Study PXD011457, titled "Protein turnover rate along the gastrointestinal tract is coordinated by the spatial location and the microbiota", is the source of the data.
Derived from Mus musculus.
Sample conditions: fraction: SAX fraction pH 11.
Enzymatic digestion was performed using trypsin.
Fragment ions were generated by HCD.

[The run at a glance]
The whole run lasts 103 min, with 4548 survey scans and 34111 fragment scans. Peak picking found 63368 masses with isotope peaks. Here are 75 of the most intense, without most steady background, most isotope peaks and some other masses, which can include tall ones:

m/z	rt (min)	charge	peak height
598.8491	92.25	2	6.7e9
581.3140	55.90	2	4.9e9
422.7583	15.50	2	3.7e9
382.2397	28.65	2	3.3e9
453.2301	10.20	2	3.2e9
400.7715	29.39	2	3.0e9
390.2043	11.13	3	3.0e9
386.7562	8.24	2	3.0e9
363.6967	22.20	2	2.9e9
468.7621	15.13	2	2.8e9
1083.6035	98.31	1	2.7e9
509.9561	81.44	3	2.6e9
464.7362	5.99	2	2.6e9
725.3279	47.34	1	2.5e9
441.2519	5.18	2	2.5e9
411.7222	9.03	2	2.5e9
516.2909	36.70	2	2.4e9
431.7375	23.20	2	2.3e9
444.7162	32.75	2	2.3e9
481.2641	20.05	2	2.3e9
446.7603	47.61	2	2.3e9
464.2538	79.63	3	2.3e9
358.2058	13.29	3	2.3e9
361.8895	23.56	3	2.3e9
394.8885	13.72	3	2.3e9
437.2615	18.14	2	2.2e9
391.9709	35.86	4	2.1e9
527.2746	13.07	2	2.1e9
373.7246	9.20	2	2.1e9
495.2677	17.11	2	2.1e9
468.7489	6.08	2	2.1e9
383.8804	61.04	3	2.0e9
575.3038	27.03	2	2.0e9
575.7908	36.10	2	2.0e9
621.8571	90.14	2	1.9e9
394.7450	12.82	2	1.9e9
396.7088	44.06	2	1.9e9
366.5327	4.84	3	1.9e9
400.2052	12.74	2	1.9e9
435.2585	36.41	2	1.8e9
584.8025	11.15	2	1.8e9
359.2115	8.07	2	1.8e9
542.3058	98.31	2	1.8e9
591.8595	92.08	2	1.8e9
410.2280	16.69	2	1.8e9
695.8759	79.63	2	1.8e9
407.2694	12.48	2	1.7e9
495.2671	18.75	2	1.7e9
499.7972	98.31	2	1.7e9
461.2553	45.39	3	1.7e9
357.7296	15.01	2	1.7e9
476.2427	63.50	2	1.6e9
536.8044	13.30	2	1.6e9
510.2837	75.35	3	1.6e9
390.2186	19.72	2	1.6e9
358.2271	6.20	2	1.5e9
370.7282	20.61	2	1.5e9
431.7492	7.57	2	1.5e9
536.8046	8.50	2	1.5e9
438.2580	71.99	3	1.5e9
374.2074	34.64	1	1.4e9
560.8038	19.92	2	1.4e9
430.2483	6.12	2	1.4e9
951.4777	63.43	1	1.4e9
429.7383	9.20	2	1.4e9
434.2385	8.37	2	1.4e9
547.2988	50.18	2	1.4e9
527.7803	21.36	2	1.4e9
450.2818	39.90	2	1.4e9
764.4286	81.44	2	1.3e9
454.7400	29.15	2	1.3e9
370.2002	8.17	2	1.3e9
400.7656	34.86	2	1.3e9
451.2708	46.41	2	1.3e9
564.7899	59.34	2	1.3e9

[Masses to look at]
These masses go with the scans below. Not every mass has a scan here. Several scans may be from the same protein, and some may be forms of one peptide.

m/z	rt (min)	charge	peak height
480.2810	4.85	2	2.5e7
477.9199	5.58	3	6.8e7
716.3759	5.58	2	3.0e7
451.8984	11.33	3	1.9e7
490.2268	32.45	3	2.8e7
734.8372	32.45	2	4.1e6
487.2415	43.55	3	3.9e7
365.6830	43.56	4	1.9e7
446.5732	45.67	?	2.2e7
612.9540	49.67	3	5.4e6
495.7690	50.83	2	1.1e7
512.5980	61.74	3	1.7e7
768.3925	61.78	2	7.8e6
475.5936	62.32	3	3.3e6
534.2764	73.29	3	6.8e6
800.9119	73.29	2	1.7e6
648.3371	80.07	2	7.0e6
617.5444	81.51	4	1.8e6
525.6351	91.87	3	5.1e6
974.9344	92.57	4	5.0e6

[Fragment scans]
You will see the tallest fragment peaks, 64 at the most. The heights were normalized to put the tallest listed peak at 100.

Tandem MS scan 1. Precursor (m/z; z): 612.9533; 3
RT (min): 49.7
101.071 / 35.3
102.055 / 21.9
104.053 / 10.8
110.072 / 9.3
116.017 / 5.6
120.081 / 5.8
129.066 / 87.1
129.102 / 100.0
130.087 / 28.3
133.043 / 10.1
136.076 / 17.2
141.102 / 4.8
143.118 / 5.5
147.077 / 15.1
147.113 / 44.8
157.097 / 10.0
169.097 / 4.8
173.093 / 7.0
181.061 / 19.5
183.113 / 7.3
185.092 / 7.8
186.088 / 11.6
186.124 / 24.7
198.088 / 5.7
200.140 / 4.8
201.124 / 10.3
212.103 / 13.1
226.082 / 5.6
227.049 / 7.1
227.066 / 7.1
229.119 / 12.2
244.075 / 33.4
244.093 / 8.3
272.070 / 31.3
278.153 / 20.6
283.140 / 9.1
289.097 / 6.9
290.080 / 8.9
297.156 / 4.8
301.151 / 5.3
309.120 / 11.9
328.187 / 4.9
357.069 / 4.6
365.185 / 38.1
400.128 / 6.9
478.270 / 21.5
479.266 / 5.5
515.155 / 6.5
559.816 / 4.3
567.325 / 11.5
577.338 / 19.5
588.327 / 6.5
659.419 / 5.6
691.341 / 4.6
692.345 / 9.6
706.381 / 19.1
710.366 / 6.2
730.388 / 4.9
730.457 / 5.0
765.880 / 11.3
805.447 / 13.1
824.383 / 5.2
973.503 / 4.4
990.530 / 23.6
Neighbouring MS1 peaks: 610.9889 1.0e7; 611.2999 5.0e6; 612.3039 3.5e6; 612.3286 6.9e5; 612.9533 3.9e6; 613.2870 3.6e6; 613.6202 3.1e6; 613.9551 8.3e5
Peptide: EC[Carbamidomethyl]QDEGKGQVEVLSMK
How sure: 0.99
Protein: Sodium-dependent phosphate transport protein 2B (Slc34a2, Q9DBP0)
Peak identities:
101.071  imm(Q)
102.055  a1
104.053  imm(M)
129.102  y1-H2O
130.087  y1-NH3
133.043  imm(C(cam))
147.113  y1
272.070  b2-H2O
278.153  y2
290.080  b2
328.187  int(VEV)
365.185  y3
400.128  b3-H2O
478.270  y4
515.155  b4-H2O
559.816  y10++
577.338  y5
588.327  y11++
706.381  y6
710.366  y13++
765.880  y14-NH3++
805.447  y7
973.503  y9-NH3
990.530  y9

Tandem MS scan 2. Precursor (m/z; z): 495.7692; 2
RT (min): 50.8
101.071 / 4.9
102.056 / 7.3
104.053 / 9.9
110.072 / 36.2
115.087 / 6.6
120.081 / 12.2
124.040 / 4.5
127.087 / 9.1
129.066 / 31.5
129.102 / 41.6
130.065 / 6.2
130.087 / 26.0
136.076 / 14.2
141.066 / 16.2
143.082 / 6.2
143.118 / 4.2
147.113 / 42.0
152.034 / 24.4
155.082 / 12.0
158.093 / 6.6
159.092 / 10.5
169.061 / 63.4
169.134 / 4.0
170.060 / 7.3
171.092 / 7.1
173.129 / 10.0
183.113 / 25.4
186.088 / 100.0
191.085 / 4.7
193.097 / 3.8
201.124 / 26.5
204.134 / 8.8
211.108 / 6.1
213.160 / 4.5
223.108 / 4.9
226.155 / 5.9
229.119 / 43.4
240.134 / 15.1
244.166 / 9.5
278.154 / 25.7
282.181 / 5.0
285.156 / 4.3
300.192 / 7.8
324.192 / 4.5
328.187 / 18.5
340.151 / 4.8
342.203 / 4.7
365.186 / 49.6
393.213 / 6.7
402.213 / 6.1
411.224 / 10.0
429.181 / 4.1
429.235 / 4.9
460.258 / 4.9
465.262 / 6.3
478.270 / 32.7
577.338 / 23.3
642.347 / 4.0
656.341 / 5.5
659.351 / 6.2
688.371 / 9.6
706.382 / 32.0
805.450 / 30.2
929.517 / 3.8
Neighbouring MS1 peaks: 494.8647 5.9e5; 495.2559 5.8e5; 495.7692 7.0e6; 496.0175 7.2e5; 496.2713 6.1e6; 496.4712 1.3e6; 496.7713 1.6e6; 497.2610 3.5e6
Against scan 1, this peptide measures about 846.31 Da lighter. Recurring here: that scan's y1, y2, y3, y4, y5, y6 and y7.
Peptide: GQVEVLSMK
How sure: 0.99
Protein: Sodium-dependent phosphate transport protein 2B (Slc34a2, Q9DBP0)
Peak identities:
101.071  imm(Q)
102.056  imm(E)
104.053  imm(M)
129.102  y1-H2O
130.087  y1-NH3
147.113  y1
158.093  a2
169.061  b2-NH3
173.129  int(LS-CO)
183.113  int(LS-H2O)
186.088  b2
201.124  int(LS)
211.108  int(VE-H2O)
213.160  int(VL)
229.119  int(VE)
278.154  y2
282.181  int(VLS-H2O)
285.156  b3
300.192  int(VLS)
324.192  int(EVL-H2O)
328.187  int(VEV)
342.203  int(EVL)
365.186  y3
429.235  int(EVLS)
460.258  y4-H2O
478.270  y4
577.338  y5
688.371  y6-H2O
706.382  y6
805.450  y7

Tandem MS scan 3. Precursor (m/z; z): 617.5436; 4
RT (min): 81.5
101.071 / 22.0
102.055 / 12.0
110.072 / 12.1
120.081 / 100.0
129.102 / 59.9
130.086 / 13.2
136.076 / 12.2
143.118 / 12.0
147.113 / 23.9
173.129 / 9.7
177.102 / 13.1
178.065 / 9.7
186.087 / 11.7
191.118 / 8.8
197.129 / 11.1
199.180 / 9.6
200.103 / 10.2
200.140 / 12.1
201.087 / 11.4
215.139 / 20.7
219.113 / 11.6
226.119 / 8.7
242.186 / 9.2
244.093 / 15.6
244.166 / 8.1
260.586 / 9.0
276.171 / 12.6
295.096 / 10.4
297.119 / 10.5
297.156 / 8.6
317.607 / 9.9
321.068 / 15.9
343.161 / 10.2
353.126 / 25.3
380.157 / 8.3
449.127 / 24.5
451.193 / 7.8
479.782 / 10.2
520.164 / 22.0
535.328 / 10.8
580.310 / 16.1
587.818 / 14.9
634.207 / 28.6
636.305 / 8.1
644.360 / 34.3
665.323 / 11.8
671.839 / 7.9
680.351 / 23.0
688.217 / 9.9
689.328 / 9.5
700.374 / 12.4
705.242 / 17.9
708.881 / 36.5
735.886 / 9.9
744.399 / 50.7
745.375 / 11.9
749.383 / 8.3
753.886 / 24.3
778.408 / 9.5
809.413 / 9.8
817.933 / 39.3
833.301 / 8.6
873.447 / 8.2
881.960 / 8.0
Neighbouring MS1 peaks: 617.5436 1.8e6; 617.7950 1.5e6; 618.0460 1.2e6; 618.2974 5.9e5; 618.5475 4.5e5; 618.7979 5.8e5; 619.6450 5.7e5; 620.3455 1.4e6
Peptide: C[Carbamidomethyl]C[Carbamidomethyl]QANAQFAEISENLRARSNK
How sure: 0.99
Protein: Breakpoint cluster region protein (Bcr, Q6PAJ1)
Peak identities:
101.071  imm(Q)
102.055  imm(E)
120.081  imm(F)
129.102  y1-H2O
130.086  y1-NH3
147.113  y1
186.087  int(AN)
191.118  int(FA-CO)
200.103  int(QA)
201.087  int(AE)
219.113  int(FA)
244.093  int(EN)
321.068  b2
449.127  b3
479.782  y8++
520.164  b4
587.818  y10++
634.207  b5
644.360  y11++
688.217  b6-NH3
700.374  y12-NH3++
705.242  b6
708.881  y12++
735.886  y13-NH3++
744.399  y13++
809.413  y14-NH3++
817.933  y14++
833.301  b7
873.447  y15-NH3++
881.960  y15++

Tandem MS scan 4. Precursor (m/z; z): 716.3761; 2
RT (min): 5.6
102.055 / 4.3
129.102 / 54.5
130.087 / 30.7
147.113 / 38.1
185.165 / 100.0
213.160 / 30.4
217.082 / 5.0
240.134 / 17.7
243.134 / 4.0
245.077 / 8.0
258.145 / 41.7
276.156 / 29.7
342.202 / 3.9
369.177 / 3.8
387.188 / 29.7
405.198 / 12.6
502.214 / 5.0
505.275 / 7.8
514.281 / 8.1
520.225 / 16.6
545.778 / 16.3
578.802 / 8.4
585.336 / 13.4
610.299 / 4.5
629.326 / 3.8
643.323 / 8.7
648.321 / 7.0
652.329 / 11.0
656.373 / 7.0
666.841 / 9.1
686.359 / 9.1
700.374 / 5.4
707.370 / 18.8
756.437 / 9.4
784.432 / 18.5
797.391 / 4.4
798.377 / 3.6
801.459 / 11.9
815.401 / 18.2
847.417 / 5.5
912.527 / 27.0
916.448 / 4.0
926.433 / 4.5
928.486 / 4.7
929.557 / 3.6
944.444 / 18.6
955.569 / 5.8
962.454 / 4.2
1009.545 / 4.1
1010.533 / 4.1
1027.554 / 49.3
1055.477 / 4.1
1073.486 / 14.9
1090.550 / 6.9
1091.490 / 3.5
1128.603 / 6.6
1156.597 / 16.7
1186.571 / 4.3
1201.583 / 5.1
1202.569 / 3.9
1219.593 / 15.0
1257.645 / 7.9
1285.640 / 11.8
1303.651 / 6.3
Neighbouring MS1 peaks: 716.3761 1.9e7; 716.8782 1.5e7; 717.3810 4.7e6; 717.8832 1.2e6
Peptide: VIESRAQKDEEK
How sure: 0.99
Protein: Tropomyosin 1, alpha (Tpm1, F8WID5)
Peak identities:
102.055  imm(E)
129.102  y1-H2O
130.087  y1-NH3
147.113  y1
185.165  a2
213.160  b2
217.082  int(ES)
243.134  int(IE)
245.077  int(DE)
258.145  y2-H2O
276.156  y2
342.202  b3
387.188  y3-H2O
405.198  y3
502.214  y4-H2O
505.275  b9-H2O++
514.281  b9++
520.225  y4
545.778  y9++
578.802  b10++
585.336  b5
610.299  y10++
643.323  b11++
648.321  y5
656.373  b6
666.841  y11++
707.370  prec-H2O++
756.437  a7
784.432  b7
847.417  y7
912.527  b8
1009.545  b9-H2O
1010.533  b9-NH3
1027.554  b9
1090.550  y9
1128.603  a10
1156.597  b10
1201.583  y10-H2O
1202.569  y10-NH3
1219.593  y10
1257.645  a11
1285.640  b11

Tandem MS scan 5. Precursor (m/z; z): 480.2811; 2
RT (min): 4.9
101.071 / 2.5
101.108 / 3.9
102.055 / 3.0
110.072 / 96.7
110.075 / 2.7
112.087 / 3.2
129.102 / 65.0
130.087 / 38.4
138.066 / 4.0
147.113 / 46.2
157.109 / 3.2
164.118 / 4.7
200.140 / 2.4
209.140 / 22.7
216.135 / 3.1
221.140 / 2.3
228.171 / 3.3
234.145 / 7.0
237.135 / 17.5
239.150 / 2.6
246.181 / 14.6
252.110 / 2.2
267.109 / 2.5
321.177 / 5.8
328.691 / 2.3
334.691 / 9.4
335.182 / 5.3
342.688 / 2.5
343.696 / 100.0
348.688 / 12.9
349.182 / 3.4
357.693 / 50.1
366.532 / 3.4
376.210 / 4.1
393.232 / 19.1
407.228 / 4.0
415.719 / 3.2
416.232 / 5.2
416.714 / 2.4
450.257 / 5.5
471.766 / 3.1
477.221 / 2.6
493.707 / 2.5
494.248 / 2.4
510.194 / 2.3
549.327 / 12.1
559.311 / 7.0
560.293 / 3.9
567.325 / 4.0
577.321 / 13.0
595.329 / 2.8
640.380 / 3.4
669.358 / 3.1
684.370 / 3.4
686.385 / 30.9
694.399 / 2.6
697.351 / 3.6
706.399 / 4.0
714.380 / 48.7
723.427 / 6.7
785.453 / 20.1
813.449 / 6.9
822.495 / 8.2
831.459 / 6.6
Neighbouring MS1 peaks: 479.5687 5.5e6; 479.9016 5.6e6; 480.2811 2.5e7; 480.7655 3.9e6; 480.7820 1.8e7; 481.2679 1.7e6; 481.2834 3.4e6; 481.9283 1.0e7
Peptide: HVRPSHVK
How sure: 0.99
Protein: Pyrethroid hydrolase Ces2a (Ces2a, Q8QZR3)
Peak identities:
101.108  imm(K)
110.072  imm(H)
112.087  imm(R-NH3)
129.102  y1-H2O
130.087  y1-NH3
147.113  y1
209.140  a2
228.171  y2-H2O
237.135  b2
246.181  y2
348.688  b6-H2O++
349.182  b6-NH3++
357.693  b6++
376.210  b3-NH3
393.232  b3
407.228  b7++
471.766  prec-NH3++
549.327  a5
559.311  b5-H2O
560.293  b5-NH3
567.325  y5
577.321  b5
686.385  a6
697.351  b6-NH3
706.399  y6-NH3
714.380  b6
723.427  y6
785.453  a7
813.449  b7
822.495  y7

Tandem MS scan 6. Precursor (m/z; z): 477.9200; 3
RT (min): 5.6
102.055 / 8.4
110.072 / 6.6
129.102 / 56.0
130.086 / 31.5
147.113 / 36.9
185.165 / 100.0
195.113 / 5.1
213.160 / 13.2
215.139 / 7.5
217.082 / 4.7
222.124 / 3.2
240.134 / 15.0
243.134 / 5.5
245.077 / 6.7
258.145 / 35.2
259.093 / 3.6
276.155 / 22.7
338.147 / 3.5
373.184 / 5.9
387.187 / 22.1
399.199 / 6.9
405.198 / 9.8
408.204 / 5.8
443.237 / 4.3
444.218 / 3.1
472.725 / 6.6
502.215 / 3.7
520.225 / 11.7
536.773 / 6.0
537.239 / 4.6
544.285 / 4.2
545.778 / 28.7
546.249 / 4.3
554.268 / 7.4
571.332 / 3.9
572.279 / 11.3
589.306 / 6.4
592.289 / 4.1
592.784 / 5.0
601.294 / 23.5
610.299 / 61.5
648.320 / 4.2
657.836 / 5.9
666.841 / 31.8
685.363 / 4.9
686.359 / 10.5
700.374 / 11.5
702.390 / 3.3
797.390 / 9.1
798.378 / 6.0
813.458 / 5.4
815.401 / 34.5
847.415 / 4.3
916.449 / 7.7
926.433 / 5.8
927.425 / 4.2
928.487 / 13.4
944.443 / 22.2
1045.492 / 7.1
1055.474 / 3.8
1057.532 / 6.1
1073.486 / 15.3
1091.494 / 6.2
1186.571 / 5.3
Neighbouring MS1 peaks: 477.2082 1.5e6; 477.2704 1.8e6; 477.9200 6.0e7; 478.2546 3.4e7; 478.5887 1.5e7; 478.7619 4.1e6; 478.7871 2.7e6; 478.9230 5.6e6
The same neutral mass as scan 4, in a different charge state and at about the same time. The peaks in common include that scan's y2, y3, y4, y5, y7, y9++, y10++ and y11++.
Peptide: VIESRAQKDEEK
How sure: 0.99
Protein: Tropomyosin 1, alpha (Tpm1, F8WID5)
Peak identities:
102.055  imm(E)
129.102  y1-H2O
130.086  y1-NH3
147.113  y1
185.165  a2
213.160  b2
215.139  int(IE-CO)
217.082  int(ES)
243.134  int(IE)
245.077  int(DE)
258.145  y2-H2O
259.093  int(EE)
276.155  y2
373.184  int(ESR)
387.187  y3-H2O
405.198  y3
443.237  int(SRAQ)
444.218  int(ESRA)
502.215  y4-H2O
520.225  y4
536.773  y9-H2O++
545.778  y9++
601.294  y10-H2O++
610.299  y10++
648.320  y5
657.836  y11-H2O++
666.841  y11++
847.415  y7

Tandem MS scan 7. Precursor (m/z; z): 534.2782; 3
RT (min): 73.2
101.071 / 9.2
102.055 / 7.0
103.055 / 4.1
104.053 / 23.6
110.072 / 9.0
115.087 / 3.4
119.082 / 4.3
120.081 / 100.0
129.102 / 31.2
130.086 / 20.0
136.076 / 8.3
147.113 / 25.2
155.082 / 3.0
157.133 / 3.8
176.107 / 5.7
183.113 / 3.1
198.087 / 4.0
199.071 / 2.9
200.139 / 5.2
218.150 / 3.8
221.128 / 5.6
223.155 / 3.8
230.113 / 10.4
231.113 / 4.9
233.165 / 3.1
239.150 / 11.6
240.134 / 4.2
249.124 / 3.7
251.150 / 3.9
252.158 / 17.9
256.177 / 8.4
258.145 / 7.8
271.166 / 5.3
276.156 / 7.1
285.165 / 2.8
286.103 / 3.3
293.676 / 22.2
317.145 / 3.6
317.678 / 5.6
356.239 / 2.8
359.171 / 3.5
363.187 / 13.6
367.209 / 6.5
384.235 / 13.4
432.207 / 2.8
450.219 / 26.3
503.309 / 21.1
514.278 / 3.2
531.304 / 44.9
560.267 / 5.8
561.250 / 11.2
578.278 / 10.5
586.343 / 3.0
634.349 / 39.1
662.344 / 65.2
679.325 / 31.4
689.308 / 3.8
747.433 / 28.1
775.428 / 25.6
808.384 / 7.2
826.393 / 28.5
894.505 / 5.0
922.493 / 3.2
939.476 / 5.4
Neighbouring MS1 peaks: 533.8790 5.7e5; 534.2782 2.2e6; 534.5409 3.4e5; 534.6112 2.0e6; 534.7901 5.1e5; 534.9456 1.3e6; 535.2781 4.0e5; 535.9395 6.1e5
Peptide: VRQFMIFTQSSEK
How sure: 0.99
Protein: DCN1-like protein 1 (Dcun1d1, Q9QZ73)
Peak identities:
101.071  imm(Q)
102.055  imm(E)
104.053  imm(M)
120.081  b2-NH3++
129.102  y1-H2O
130.086  y1-NH3
147.113  y1
221.128  int(FT-CO)
230.113  int(TQ)
231.113  int(FT-H2O)
239.150  b2-NH3
249.124  int(FT)
256.177  b2
258.145  y2-H2O
276.156  y2
285.165  int(RQ)
317.145  int(TQS)
356.239  a3
363.187  y3
367.209  b3-NH3
384.235  b3
432.207  y4-H2O
450.219  y4
503.309  a4
514.278  b4-NH3
531.304  b4
560.267  y5-H2O
561.250  y5-NH3
578.278  y5
634.349  a5
662.344  b5
679.325  y6
747.433  a6
775.428  b6
808.384  y7-H2O
826.393  y7
894.505  a7
922.493  b7
939.476  y8

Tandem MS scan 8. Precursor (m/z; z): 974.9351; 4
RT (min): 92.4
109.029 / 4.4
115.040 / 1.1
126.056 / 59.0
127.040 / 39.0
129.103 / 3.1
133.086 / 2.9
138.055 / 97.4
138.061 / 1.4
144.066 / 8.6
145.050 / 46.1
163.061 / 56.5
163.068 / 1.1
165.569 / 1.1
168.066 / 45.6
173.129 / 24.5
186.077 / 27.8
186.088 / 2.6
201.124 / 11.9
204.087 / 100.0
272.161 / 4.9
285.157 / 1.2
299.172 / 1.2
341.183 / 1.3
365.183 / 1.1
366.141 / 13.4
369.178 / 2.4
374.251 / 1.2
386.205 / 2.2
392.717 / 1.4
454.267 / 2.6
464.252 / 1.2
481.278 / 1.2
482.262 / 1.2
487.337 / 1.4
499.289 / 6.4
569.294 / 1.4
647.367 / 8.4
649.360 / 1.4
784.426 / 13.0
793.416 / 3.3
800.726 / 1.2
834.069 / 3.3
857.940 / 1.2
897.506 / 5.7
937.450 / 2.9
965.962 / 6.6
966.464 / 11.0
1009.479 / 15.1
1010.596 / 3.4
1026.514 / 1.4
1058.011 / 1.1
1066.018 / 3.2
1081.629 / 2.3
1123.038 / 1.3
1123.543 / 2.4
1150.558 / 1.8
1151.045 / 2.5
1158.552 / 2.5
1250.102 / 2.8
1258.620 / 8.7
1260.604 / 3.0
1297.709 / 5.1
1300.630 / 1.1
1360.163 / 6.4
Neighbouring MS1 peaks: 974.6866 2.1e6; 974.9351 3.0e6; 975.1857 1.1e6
Peptide: TVAN[Glycan:HexNAc2Hex6]LSGC[Carbamidomethyl]EATDSEALIHC[Carbamidomethyl]LRAK with an M+2 precursor
How sure: 0.90
Protein: Pyrethroid hydrolase Ces2a (Ces2a, Q8QZR3)
Peak identities:
129.103  y1-H2O
138.055  oxonium HexNAc fragment
144.066  oxonium HexNAc fragment
168.066  oxonium HexNAc-2H2O
173.129  a2
186.077  oxonium HexNAc-H2O
186.088  int(AN)
201.124  b2
204.087  oxonium HexNAc
272.161  b3
285.157  int(VAN)
299.172  int(ANL)
366.141  oxonium HexHexNAc
369.178  b4-NH3
374.251  y3
386.205  b4
392.717  y6++
481.278  b5-H2O
482.262  b5-NH3
487.337  y4
499.289  b5
569.294  b6-NH3
647.367  y5
649.360  y11++
784.426  y6
897.506  y7
937.450  y16++
965.962  y17++
966.464  y17++ iso1
1009.479  y18++
1010.596  y8
1066.018  y19++
1081.629  y9
1123.038  y20++
1123.543  y20++ iso1
1158.552  y21++
1258.620  Y0++
1297.709  y11
1360.163  Y1++

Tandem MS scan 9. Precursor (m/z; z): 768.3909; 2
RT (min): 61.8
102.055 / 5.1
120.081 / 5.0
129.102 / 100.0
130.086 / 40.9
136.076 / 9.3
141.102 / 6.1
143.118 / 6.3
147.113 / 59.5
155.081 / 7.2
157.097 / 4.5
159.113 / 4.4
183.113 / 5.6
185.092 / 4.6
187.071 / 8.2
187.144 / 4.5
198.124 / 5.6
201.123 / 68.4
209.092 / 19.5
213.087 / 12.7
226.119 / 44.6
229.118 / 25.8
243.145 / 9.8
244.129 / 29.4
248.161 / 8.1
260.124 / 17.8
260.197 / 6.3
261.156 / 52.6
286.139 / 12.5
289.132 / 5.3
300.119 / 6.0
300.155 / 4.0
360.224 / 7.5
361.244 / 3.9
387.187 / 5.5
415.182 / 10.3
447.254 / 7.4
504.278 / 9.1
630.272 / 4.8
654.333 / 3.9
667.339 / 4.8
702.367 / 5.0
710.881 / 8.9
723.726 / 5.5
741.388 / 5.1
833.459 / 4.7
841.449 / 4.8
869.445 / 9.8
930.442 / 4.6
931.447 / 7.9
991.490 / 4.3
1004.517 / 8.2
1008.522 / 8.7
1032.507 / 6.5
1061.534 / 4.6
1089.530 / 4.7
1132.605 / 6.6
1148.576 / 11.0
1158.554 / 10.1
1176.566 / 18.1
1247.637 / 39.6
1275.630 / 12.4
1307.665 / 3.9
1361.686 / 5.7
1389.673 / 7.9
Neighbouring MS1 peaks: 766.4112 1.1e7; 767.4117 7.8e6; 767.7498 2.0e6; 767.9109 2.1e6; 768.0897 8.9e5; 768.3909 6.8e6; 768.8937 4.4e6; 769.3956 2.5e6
Peptide: DLGEIGRGAYGSVNK
How sure: 0.90
Protein: Dual specificity mitogen-activated protein kinase kinase 4 (Map2k4, P47809)
Peak identities:
102.055  imm(E)
129.102  y1-H2O
130.086  y1-NH3
136.076  imm(Y)
147.113  y1
187.071  int(GE)
201.123  a2
229.118  b2
243.145  y2-H2O
244.129  y2-NH3
261.156  y2
286.139  b3
300.155  int(LGE)
360.224  y3
387.187  a4
415.182  b4
447.254  y4
504.278  y5
654.333  y13++
667.339  y6
702.367  y14-NH3++
710.881  y14++
741.388  b7
841.449  a9
869.445  b9
991.490  y10-NH3
1004.517  a10
1008.522  y10
1032.507  b10
1061.534  a11
1089.530  b11
1148.576  a12
1158.554  b12-H2O
1176.566  b12
1247.637  a13
1275.630  b13
1307.665  y13
1361.686  a14
1389.673  b14

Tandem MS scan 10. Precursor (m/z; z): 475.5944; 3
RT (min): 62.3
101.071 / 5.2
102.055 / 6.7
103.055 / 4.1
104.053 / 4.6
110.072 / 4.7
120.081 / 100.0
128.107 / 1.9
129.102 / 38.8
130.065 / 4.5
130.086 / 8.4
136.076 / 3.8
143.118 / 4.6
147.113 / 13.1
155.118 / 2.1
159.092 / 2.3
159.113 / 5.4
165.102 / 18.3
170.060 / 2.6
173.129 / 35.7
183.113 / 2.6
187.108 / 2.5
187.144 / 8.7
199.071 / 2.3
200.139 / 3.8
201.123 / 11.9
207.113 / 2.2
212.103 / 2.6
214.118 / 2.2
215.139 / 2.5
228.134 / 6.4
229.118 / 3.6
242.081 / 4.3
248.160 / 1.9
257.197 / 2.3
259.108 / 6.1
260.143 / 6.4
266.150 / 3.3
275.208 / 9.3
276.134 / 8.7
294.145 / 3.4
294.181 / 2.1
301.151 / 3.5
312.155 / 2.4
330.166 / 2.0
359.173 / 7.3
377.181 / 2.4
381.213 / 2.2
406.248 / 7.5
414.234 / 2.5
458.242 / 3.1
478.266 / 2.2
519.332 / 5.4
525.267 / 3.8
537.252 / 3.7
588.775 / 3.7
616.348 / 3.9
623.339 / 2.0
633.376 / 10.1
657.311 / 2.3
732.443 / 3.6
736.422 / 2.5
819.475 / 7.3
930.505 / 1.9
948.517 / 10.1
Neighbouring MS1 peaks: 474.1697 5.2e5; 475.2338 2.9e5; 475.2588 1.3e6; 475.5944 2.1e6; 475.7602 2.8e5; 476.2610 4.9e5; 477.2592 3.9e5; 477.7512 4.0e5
Peptide: FQTVESVNLMKK with an M+1 precursor
How sure: 0.99
Protein: Platelet-activating factor acetylhydrolase 2, cytoplasmic (Pafah2, Q8VDG7)
Peak identities:
101.071  imm(Q)
102.055  imm(E)
104.053  imm(M)
120.081  imm(F)
129.102  y1-H2O
130.086  y1-NH3
147.113  y1
159.113  int(SV-CO)
173.129  int(TV-CO)
183.113  int(TV-H2O)
187.108  int(SV)
200.139  int(NL-CO)
201.123  int(TV)
214.118  int(VN)
228.134  int(NL)
229.118  int(VE)
257.197  y2-H2O
259.108  b2-NH3
260.143  int(MK)
275.208  y2
276.134  b2
301.151  int(SVN)
312.155  int(TVE-H2O)
330.166  int(TVE)
359.173  b3-H2O
377.181  b3
406.248  y3
414.234  int(SVNL)
458.242  b4-H2O
519.332  y4
616.348  y5-NH3
633.376  y5
732.443  y6
819.475  y7
930.505  y8-H2O
948.517  y8

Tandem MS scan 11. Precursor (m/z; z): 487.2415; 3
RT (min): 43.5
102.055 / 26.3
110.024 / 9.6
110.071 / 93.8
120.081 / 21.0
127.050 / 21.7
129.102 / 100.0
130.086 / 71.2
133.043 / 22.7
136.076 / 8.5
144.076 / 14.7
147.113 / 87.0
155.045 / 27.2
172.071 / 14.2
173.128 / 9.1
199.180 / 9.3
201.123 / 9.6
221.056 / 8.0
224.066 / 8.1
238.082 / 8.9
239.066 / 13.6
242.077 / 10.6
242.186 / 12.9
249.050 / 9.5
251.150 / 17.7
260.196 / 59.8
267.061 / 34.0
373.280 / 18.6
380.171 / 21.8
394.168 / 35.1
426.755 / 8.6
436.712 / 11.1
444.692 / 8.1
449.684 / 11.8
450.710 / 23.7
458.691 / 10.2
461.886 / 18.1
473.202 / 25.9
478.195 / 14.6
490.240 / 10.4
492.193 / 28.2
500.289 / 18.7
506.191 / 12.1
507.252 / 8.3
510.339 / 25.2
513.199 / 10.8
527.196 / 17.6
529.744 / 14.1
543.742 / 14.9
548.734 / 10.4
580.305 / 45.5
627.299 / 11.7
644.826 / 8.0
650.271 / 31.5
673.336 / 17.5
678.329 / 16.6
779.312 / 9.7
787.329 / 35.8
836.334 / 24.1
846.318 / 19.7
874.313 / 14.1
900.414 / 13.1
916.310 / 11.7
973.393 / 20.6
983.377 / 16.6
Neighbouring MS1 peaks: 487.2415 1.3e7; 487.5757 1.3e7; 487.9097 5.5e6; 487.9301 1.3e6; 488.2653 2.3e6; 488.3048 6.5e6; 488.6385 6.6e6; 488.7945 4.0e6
Peptide: NGEC[Carbamidomethyl]FRADHLLK
How sure: 0.99
Protein: Glycine--tRNA ligase (Gars1, Q9CZD3)
Peak identities:
102.055  imm(E)
110.071  imm(H)
120.081  imm(F)
129.102  y1-H2O
130.086  y1-NH3
133.043  imm(C(cam))
144.076  a2
147.113  y1
155.045  b2-NH3
172.071  b2
242.186  y2-H2O
260.196  y2
373.280  y3
426.755  y7++
490.240  int(FRAD)
500.289  y8++
510.339  y4
580.305  y9++
644.826  y10++
673.336  y11++

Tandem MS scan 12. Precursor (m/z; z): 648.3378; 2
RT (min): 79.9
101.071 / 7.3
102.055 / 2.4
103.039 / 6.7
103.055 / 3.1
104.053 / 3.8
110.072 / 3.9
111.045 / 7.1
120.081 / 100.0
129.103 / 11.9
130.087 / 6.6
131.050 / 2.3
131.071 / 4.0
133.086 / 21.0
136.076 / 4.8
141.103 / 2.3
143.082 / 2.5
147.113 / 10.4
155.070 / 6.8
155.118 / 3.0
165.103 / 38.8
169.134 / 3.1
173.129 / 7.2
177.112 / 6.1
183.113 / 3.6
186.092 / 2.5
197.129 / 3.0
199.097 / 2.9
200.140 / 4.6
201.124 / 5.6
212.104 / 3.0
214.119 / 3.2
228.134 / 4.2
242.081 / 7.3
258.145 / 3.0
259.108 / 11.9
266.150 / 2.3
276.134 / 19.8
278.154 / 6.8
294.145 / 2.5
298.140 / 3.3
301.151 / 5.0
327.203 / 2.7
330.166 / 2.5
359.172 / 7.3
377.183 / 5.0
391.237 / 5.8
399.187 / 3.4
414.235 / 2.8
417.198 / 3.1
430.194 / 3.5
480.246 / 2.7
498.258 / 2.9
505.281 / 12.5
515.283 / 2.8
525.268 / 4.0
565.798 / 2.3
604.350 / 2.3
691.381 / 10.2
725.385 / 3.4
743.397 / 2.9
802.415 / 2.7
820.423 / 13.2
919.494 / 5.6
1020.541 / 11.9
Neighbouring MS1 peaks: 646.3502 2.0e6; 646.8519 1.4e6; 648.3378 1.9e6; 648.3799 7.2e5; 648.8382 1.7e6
Peptide: FQTVESVNLMK
How sure: 0.99
Protein: Platelet-activating factor acetylhydrolase 2, cytoplasmic (Pafah2, Q8VDG7)
Peak identities:
101.071  imm(Q)
102.055  imm(E)
104.053  imm(M)
120.081  imm(F)
129.103  y1-H2O
130.087  y1-NH3
147.113  y1
173.129  int(TV-CO)
183.113  int(TV-H2O)
200.140  int(NL-CO)
201.124  int(TV)
214.119  int(VN)
228.134  int(NL)
259.108  b2-NH3
276.134  b2
278.154  y2
301.151  int(SVN)
327.203  int(VNL)
330.166  int(TVE)
359.172  b3-H2O
377.183  b3
391.237  y3
414.235  int(SVNL)
417.198  int(TVES)
430.194  int(ESVN)
505.281  y4
565.798  y10-H2O++
604.350  y5
691.381  y6
802.415  y7-H2O
820.423  y7
919.494  y8
1020.541  y9

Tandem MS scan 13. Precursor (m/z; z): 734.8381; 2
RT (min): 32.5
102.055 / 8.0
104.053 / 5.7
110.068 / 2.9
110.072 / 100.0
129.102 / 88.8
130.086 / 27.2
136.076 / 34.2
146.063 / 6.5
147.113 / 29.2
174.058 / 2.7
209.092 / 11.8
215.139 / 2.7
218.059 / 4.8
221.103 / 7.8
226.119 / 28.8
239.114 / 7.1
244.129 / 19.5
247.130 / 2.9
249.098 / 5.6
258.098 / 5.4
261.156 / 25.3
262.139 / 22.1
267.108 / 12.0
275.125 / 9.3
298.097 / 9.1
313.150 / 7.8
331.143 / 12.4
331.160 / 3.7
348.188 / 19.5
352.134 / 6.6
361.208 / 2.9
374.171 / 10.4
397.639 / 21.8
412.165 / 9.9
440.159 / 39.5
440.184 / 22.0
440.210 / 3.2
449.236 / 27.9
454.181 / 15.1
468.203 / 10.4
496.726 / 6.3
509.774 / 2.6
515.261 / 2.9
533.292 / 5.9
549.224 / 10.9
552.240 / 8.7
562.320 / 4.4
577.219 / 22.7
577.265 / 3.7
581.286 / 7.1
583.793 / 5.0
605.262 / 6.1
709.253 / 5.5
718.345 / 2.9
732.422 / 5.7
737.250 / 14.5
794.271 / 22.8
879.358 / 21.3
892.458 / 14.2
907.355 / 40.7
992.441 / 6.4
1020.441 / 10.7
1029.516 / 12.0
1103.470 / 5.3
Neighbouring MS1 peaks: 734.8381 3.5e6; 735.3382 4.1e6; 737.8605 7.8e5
Peptide: [Acetyl]-MEHHC[Carbamidomethyl]GLITSNK
How sure: 0.99
Protein: von Willebrand factor A domain-containing protein 5A (Vwa5a, Q99KC8)
Peak identities:
102.055  imm(E)
104.053  imm(M)
110.072  imm(H)
129.102  y1-H2O
130.086  y1-NH3
146.063  a1
147.113  y1
174.058  b1
215.139  int(IT)
218.059  int(C[Carbamidomethyl]G)
239.114  int(EH-CO)
244.129  y2-NH3
247.130  int(HH-CO)
249.098  int(EH-H2O)
261.156  y2
267.108  int(EH)
275.125  int(HH)
298.097  int(HC[Carbamidomethyl])
331.143  int(C[Carbamidomethyl]GL)
331.160  y3-NH3
348.188  y3
397.639  b6++
412.165  a3
440.159  b3
449.236  y4
454.181  b7++
468.203  int(HC[Carbamidomethyl]GL)
515.261  y9++
549.224  a4
552.240  b9-H2O++
562.320  y5
577.219  b4
583.793  y10++
709.253  a5
732.422  y7
737.250  b5
794.271  b6
879.358  a7
892.458  y8
907.355  b7
992.441  a8
1020.441  b8
1029.516  y9
1103.470  b9-H2O

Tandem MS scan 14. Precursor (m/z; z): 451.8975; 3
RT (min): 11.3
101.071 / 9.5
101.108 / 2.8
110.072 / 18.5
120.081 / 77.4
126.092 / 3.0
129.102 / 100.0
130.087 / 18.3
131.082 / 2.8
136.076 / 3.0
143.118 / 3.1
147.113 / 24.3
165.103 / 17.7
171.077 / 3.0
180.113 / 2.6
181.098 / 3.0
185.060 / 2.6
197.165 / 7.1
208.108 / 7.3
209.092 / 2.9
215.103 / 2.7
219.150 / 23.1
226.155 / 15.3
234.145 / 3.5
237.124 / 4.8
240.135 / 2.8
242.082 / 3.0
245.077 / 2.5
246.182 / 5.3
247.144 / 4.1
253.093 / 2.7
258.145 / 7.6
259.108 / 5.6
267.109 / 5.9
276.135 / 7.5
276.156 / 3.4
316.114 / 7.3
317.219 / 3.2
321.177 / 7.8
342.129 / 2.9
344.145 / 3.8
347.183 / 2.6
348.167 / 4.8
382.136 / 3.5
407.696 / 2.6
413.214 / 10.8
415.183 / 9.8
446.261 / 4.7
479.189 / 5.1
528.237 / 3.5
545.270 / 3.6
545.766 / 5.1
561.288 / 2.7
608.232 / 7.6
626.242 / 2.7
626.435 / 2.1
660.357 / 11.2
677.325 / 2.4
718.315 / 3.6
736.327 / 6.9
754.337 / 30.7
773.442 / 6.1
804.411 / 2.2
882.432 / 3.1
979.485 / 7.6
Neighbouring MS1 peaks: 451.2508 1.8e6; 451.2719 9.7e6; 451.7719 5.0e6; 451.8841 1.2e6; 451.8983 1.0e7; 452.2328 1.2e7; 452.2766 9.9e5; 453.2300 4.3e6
Peptide: VFQPKPEDHEK
How sure: 0.99
Protein: Large ribosomal subunit protein uL30m (Mrpl30, Q9D7N6)
Peak identities:
101.071  imm(Q)
101.108  imm(K)
110.072  imm(H)
120.081  imm(F)
129.102  y1-H2O
130.087  y1-NH3
147.113  y1
219.150  a2
226.155  int(PK)
245.077  int(ED)
247.144  b2
253.093  int(DH)
258.145  y2-H2O
267.109  int(HE)
276.135  int(FQ)
276.156  y2
342.129  int(PED)
382.136  int(EDH)
413.214  y3
479.189  int(PEDH)
528.237  y4
545.270  y9-H2O++
545.766  y9-NH3++
608.232  int(PEDHE)
736.327  y6-H2O
754.337  y6
882.432  y7
979.485  y8

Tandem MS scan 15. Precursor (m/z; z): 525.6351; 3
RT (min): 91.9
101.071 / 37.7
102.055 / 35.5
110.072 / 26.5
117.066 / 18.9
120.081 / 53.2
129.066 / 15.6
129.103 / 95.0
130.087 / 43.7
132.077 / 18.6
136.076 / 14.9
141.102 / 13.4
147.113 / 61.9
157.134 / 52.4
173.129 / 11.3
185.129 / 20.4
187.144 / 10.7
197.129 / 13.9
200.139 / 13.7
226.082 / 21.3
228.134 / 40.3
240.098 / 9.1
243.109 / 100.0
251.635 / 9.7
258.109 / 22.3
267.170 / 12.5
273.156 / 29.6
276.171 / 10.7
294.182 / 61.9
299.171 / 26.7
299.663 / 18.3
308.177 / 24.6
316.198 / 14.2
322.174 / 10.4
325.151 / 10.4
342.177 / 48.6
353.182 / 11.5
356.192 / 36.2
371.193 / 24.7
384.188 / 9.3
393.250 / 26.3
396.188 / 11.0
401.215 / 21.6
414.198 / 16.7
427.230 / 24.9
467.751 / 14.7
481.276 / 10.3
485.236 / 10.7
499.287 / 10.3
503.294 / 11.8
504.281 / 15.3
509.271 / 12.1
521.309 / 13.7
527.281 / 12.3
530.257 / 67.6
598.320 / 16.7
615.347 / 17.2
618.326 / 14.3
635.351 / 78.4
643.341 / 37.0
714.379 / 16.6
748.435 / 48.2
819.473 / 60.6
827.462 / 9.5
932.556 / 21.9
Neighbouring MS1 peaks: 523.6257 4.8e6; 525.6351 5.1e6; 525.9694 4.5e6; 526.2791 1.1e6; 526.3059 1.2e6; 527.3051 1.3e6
Peptide: [Carbamidomethyl]-SKQEILAINQVFK
How sure: 0.70
Alternatives: none of these, probability 0.30
Protein: Pyrethroid hydrolase Ces2a (Ces2a, Q8QZR3), if the peptide is right
Peak identities:
101.071  imm(Q)
102.055  imm(E)
117.066  a1
120.081  imm(F)
129.103  y1-H2O
130.087  y1-NH3
147.113  y1
157.134  int(LA-CO)
185.129  int(LA)
197.129  y3++
200.139  int(IN-CO)
228.134  int(IN)
240.098  int(QE-H2O)
243.109  int(NQ)
258.109  int(QE)
273.156  b2
276.171  y2-H2O
294.182  y2
299.171  int(AIN)
322.174  b5++
342.177  int(NQV)
353.182  int(QEI-H2O)
356.192  int(INQ)
371.193  int(QEI)
384.188  b3-NH3
393.250  y3
401.215  b3
427.230  int(AINQ)
499.287  int(KQEI)
503.294  y4-H2O
504.281  y4-NH3
521.309  y4
530.257  b4
615.347  a5
618.326  y5-NH3
635.351  y5
643.341  b5
748.435  y6
819.473  y7
827.462  b7
932.556  y8

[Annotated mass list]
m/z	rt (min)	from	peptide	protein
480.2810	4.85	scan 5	HVRPSHVK	Ces2a
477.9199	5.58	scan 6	VIESRAQKDEEK	Tpm1
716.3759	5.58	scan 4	VIESRAQKDEEK	Tpm1
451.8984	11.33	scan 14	VFQPKPEDHEK	Mrpl30
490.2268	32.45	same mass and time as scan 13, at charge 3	[Acetyl]-MEHHC[Carbamidomethyl]GLITSNK	Vwa5a
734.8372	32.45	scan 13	[Acetyl]-MEHHC[Carbamidomethyl]GLITSNK	Vwa5a
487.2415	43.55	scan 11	NGEC[Carbamidomethyl]FRADHLLK	Gars1
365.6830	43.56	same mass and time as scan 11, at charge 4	NGEC[Carbamidomethyl]FRADHLLK	Gars1
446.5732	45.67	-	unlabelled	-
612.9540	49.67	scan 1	EC[Carbamidomethyl]QDEGKGQVEVLSMK	Slc34a2
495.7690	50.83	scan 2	GQVEVLSMK	Slc34a2
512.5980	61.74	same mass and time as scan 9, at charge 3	DLGEIGRGAYGSVNK	Map2k4
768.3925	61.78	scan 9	DLGEIGRGAYGSVNK	Map2k4
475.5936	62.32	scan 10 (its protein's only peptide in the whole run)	FQTVESVNLMKK with an M+1 precursor	Pafah2 (rests on one peptide)
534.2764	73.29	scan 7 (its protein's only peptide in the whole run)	VRQFMIFTQSSEK	Dcun1d1 (rests on one peptide)
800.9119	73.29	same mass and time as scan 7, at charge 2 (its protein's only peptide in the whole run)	VRQFMIFTQSSEK	Dcun1d1 (rests on one peptide)
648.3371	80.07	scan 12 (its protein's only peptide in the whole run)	FQTVESVNLMK	Pafah2 (rests on one peptide)
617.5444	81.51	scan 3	C[Carbamidomethyl]C[Carbamidomethyl]QANAQFAEISENLRARSNK	Bcr
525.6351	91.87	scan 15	[Carbamidomethyl]-SKQEILAINQVFK (uncertain)	Ces2a, if the peptide is right
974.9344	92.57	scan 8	TVAN[Glycan:HexNAc2Hex6]LSGC[Carbamidomethyl]EATDSEALIHC[Carbamidomethyl]LRAK with an M+2 precursor	Ces2a

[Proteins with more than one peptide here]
- Scans 1 and 2: 2 peptides of Sodium-dependent phosphate transport protein 2B (Slc34a2, Q9DBP0). These scans cover residues 674-689 of its 697 residues.
- Scans 5 and 8: 2 peptides of Pyrethroid hydrolase Ces2a (Ces2a, Q8QZR3). These scans cover residues 272-294 and 446-453 of its 558 residues. Scan 15 may belong here too.
- Scans 10 and 12: 2 peptides of Platelet-activating factor acetylhydrolase 2, cytoplasmic (Pafah2, Q8VDG7). These scans cover residues 283-294 of its 390 residues.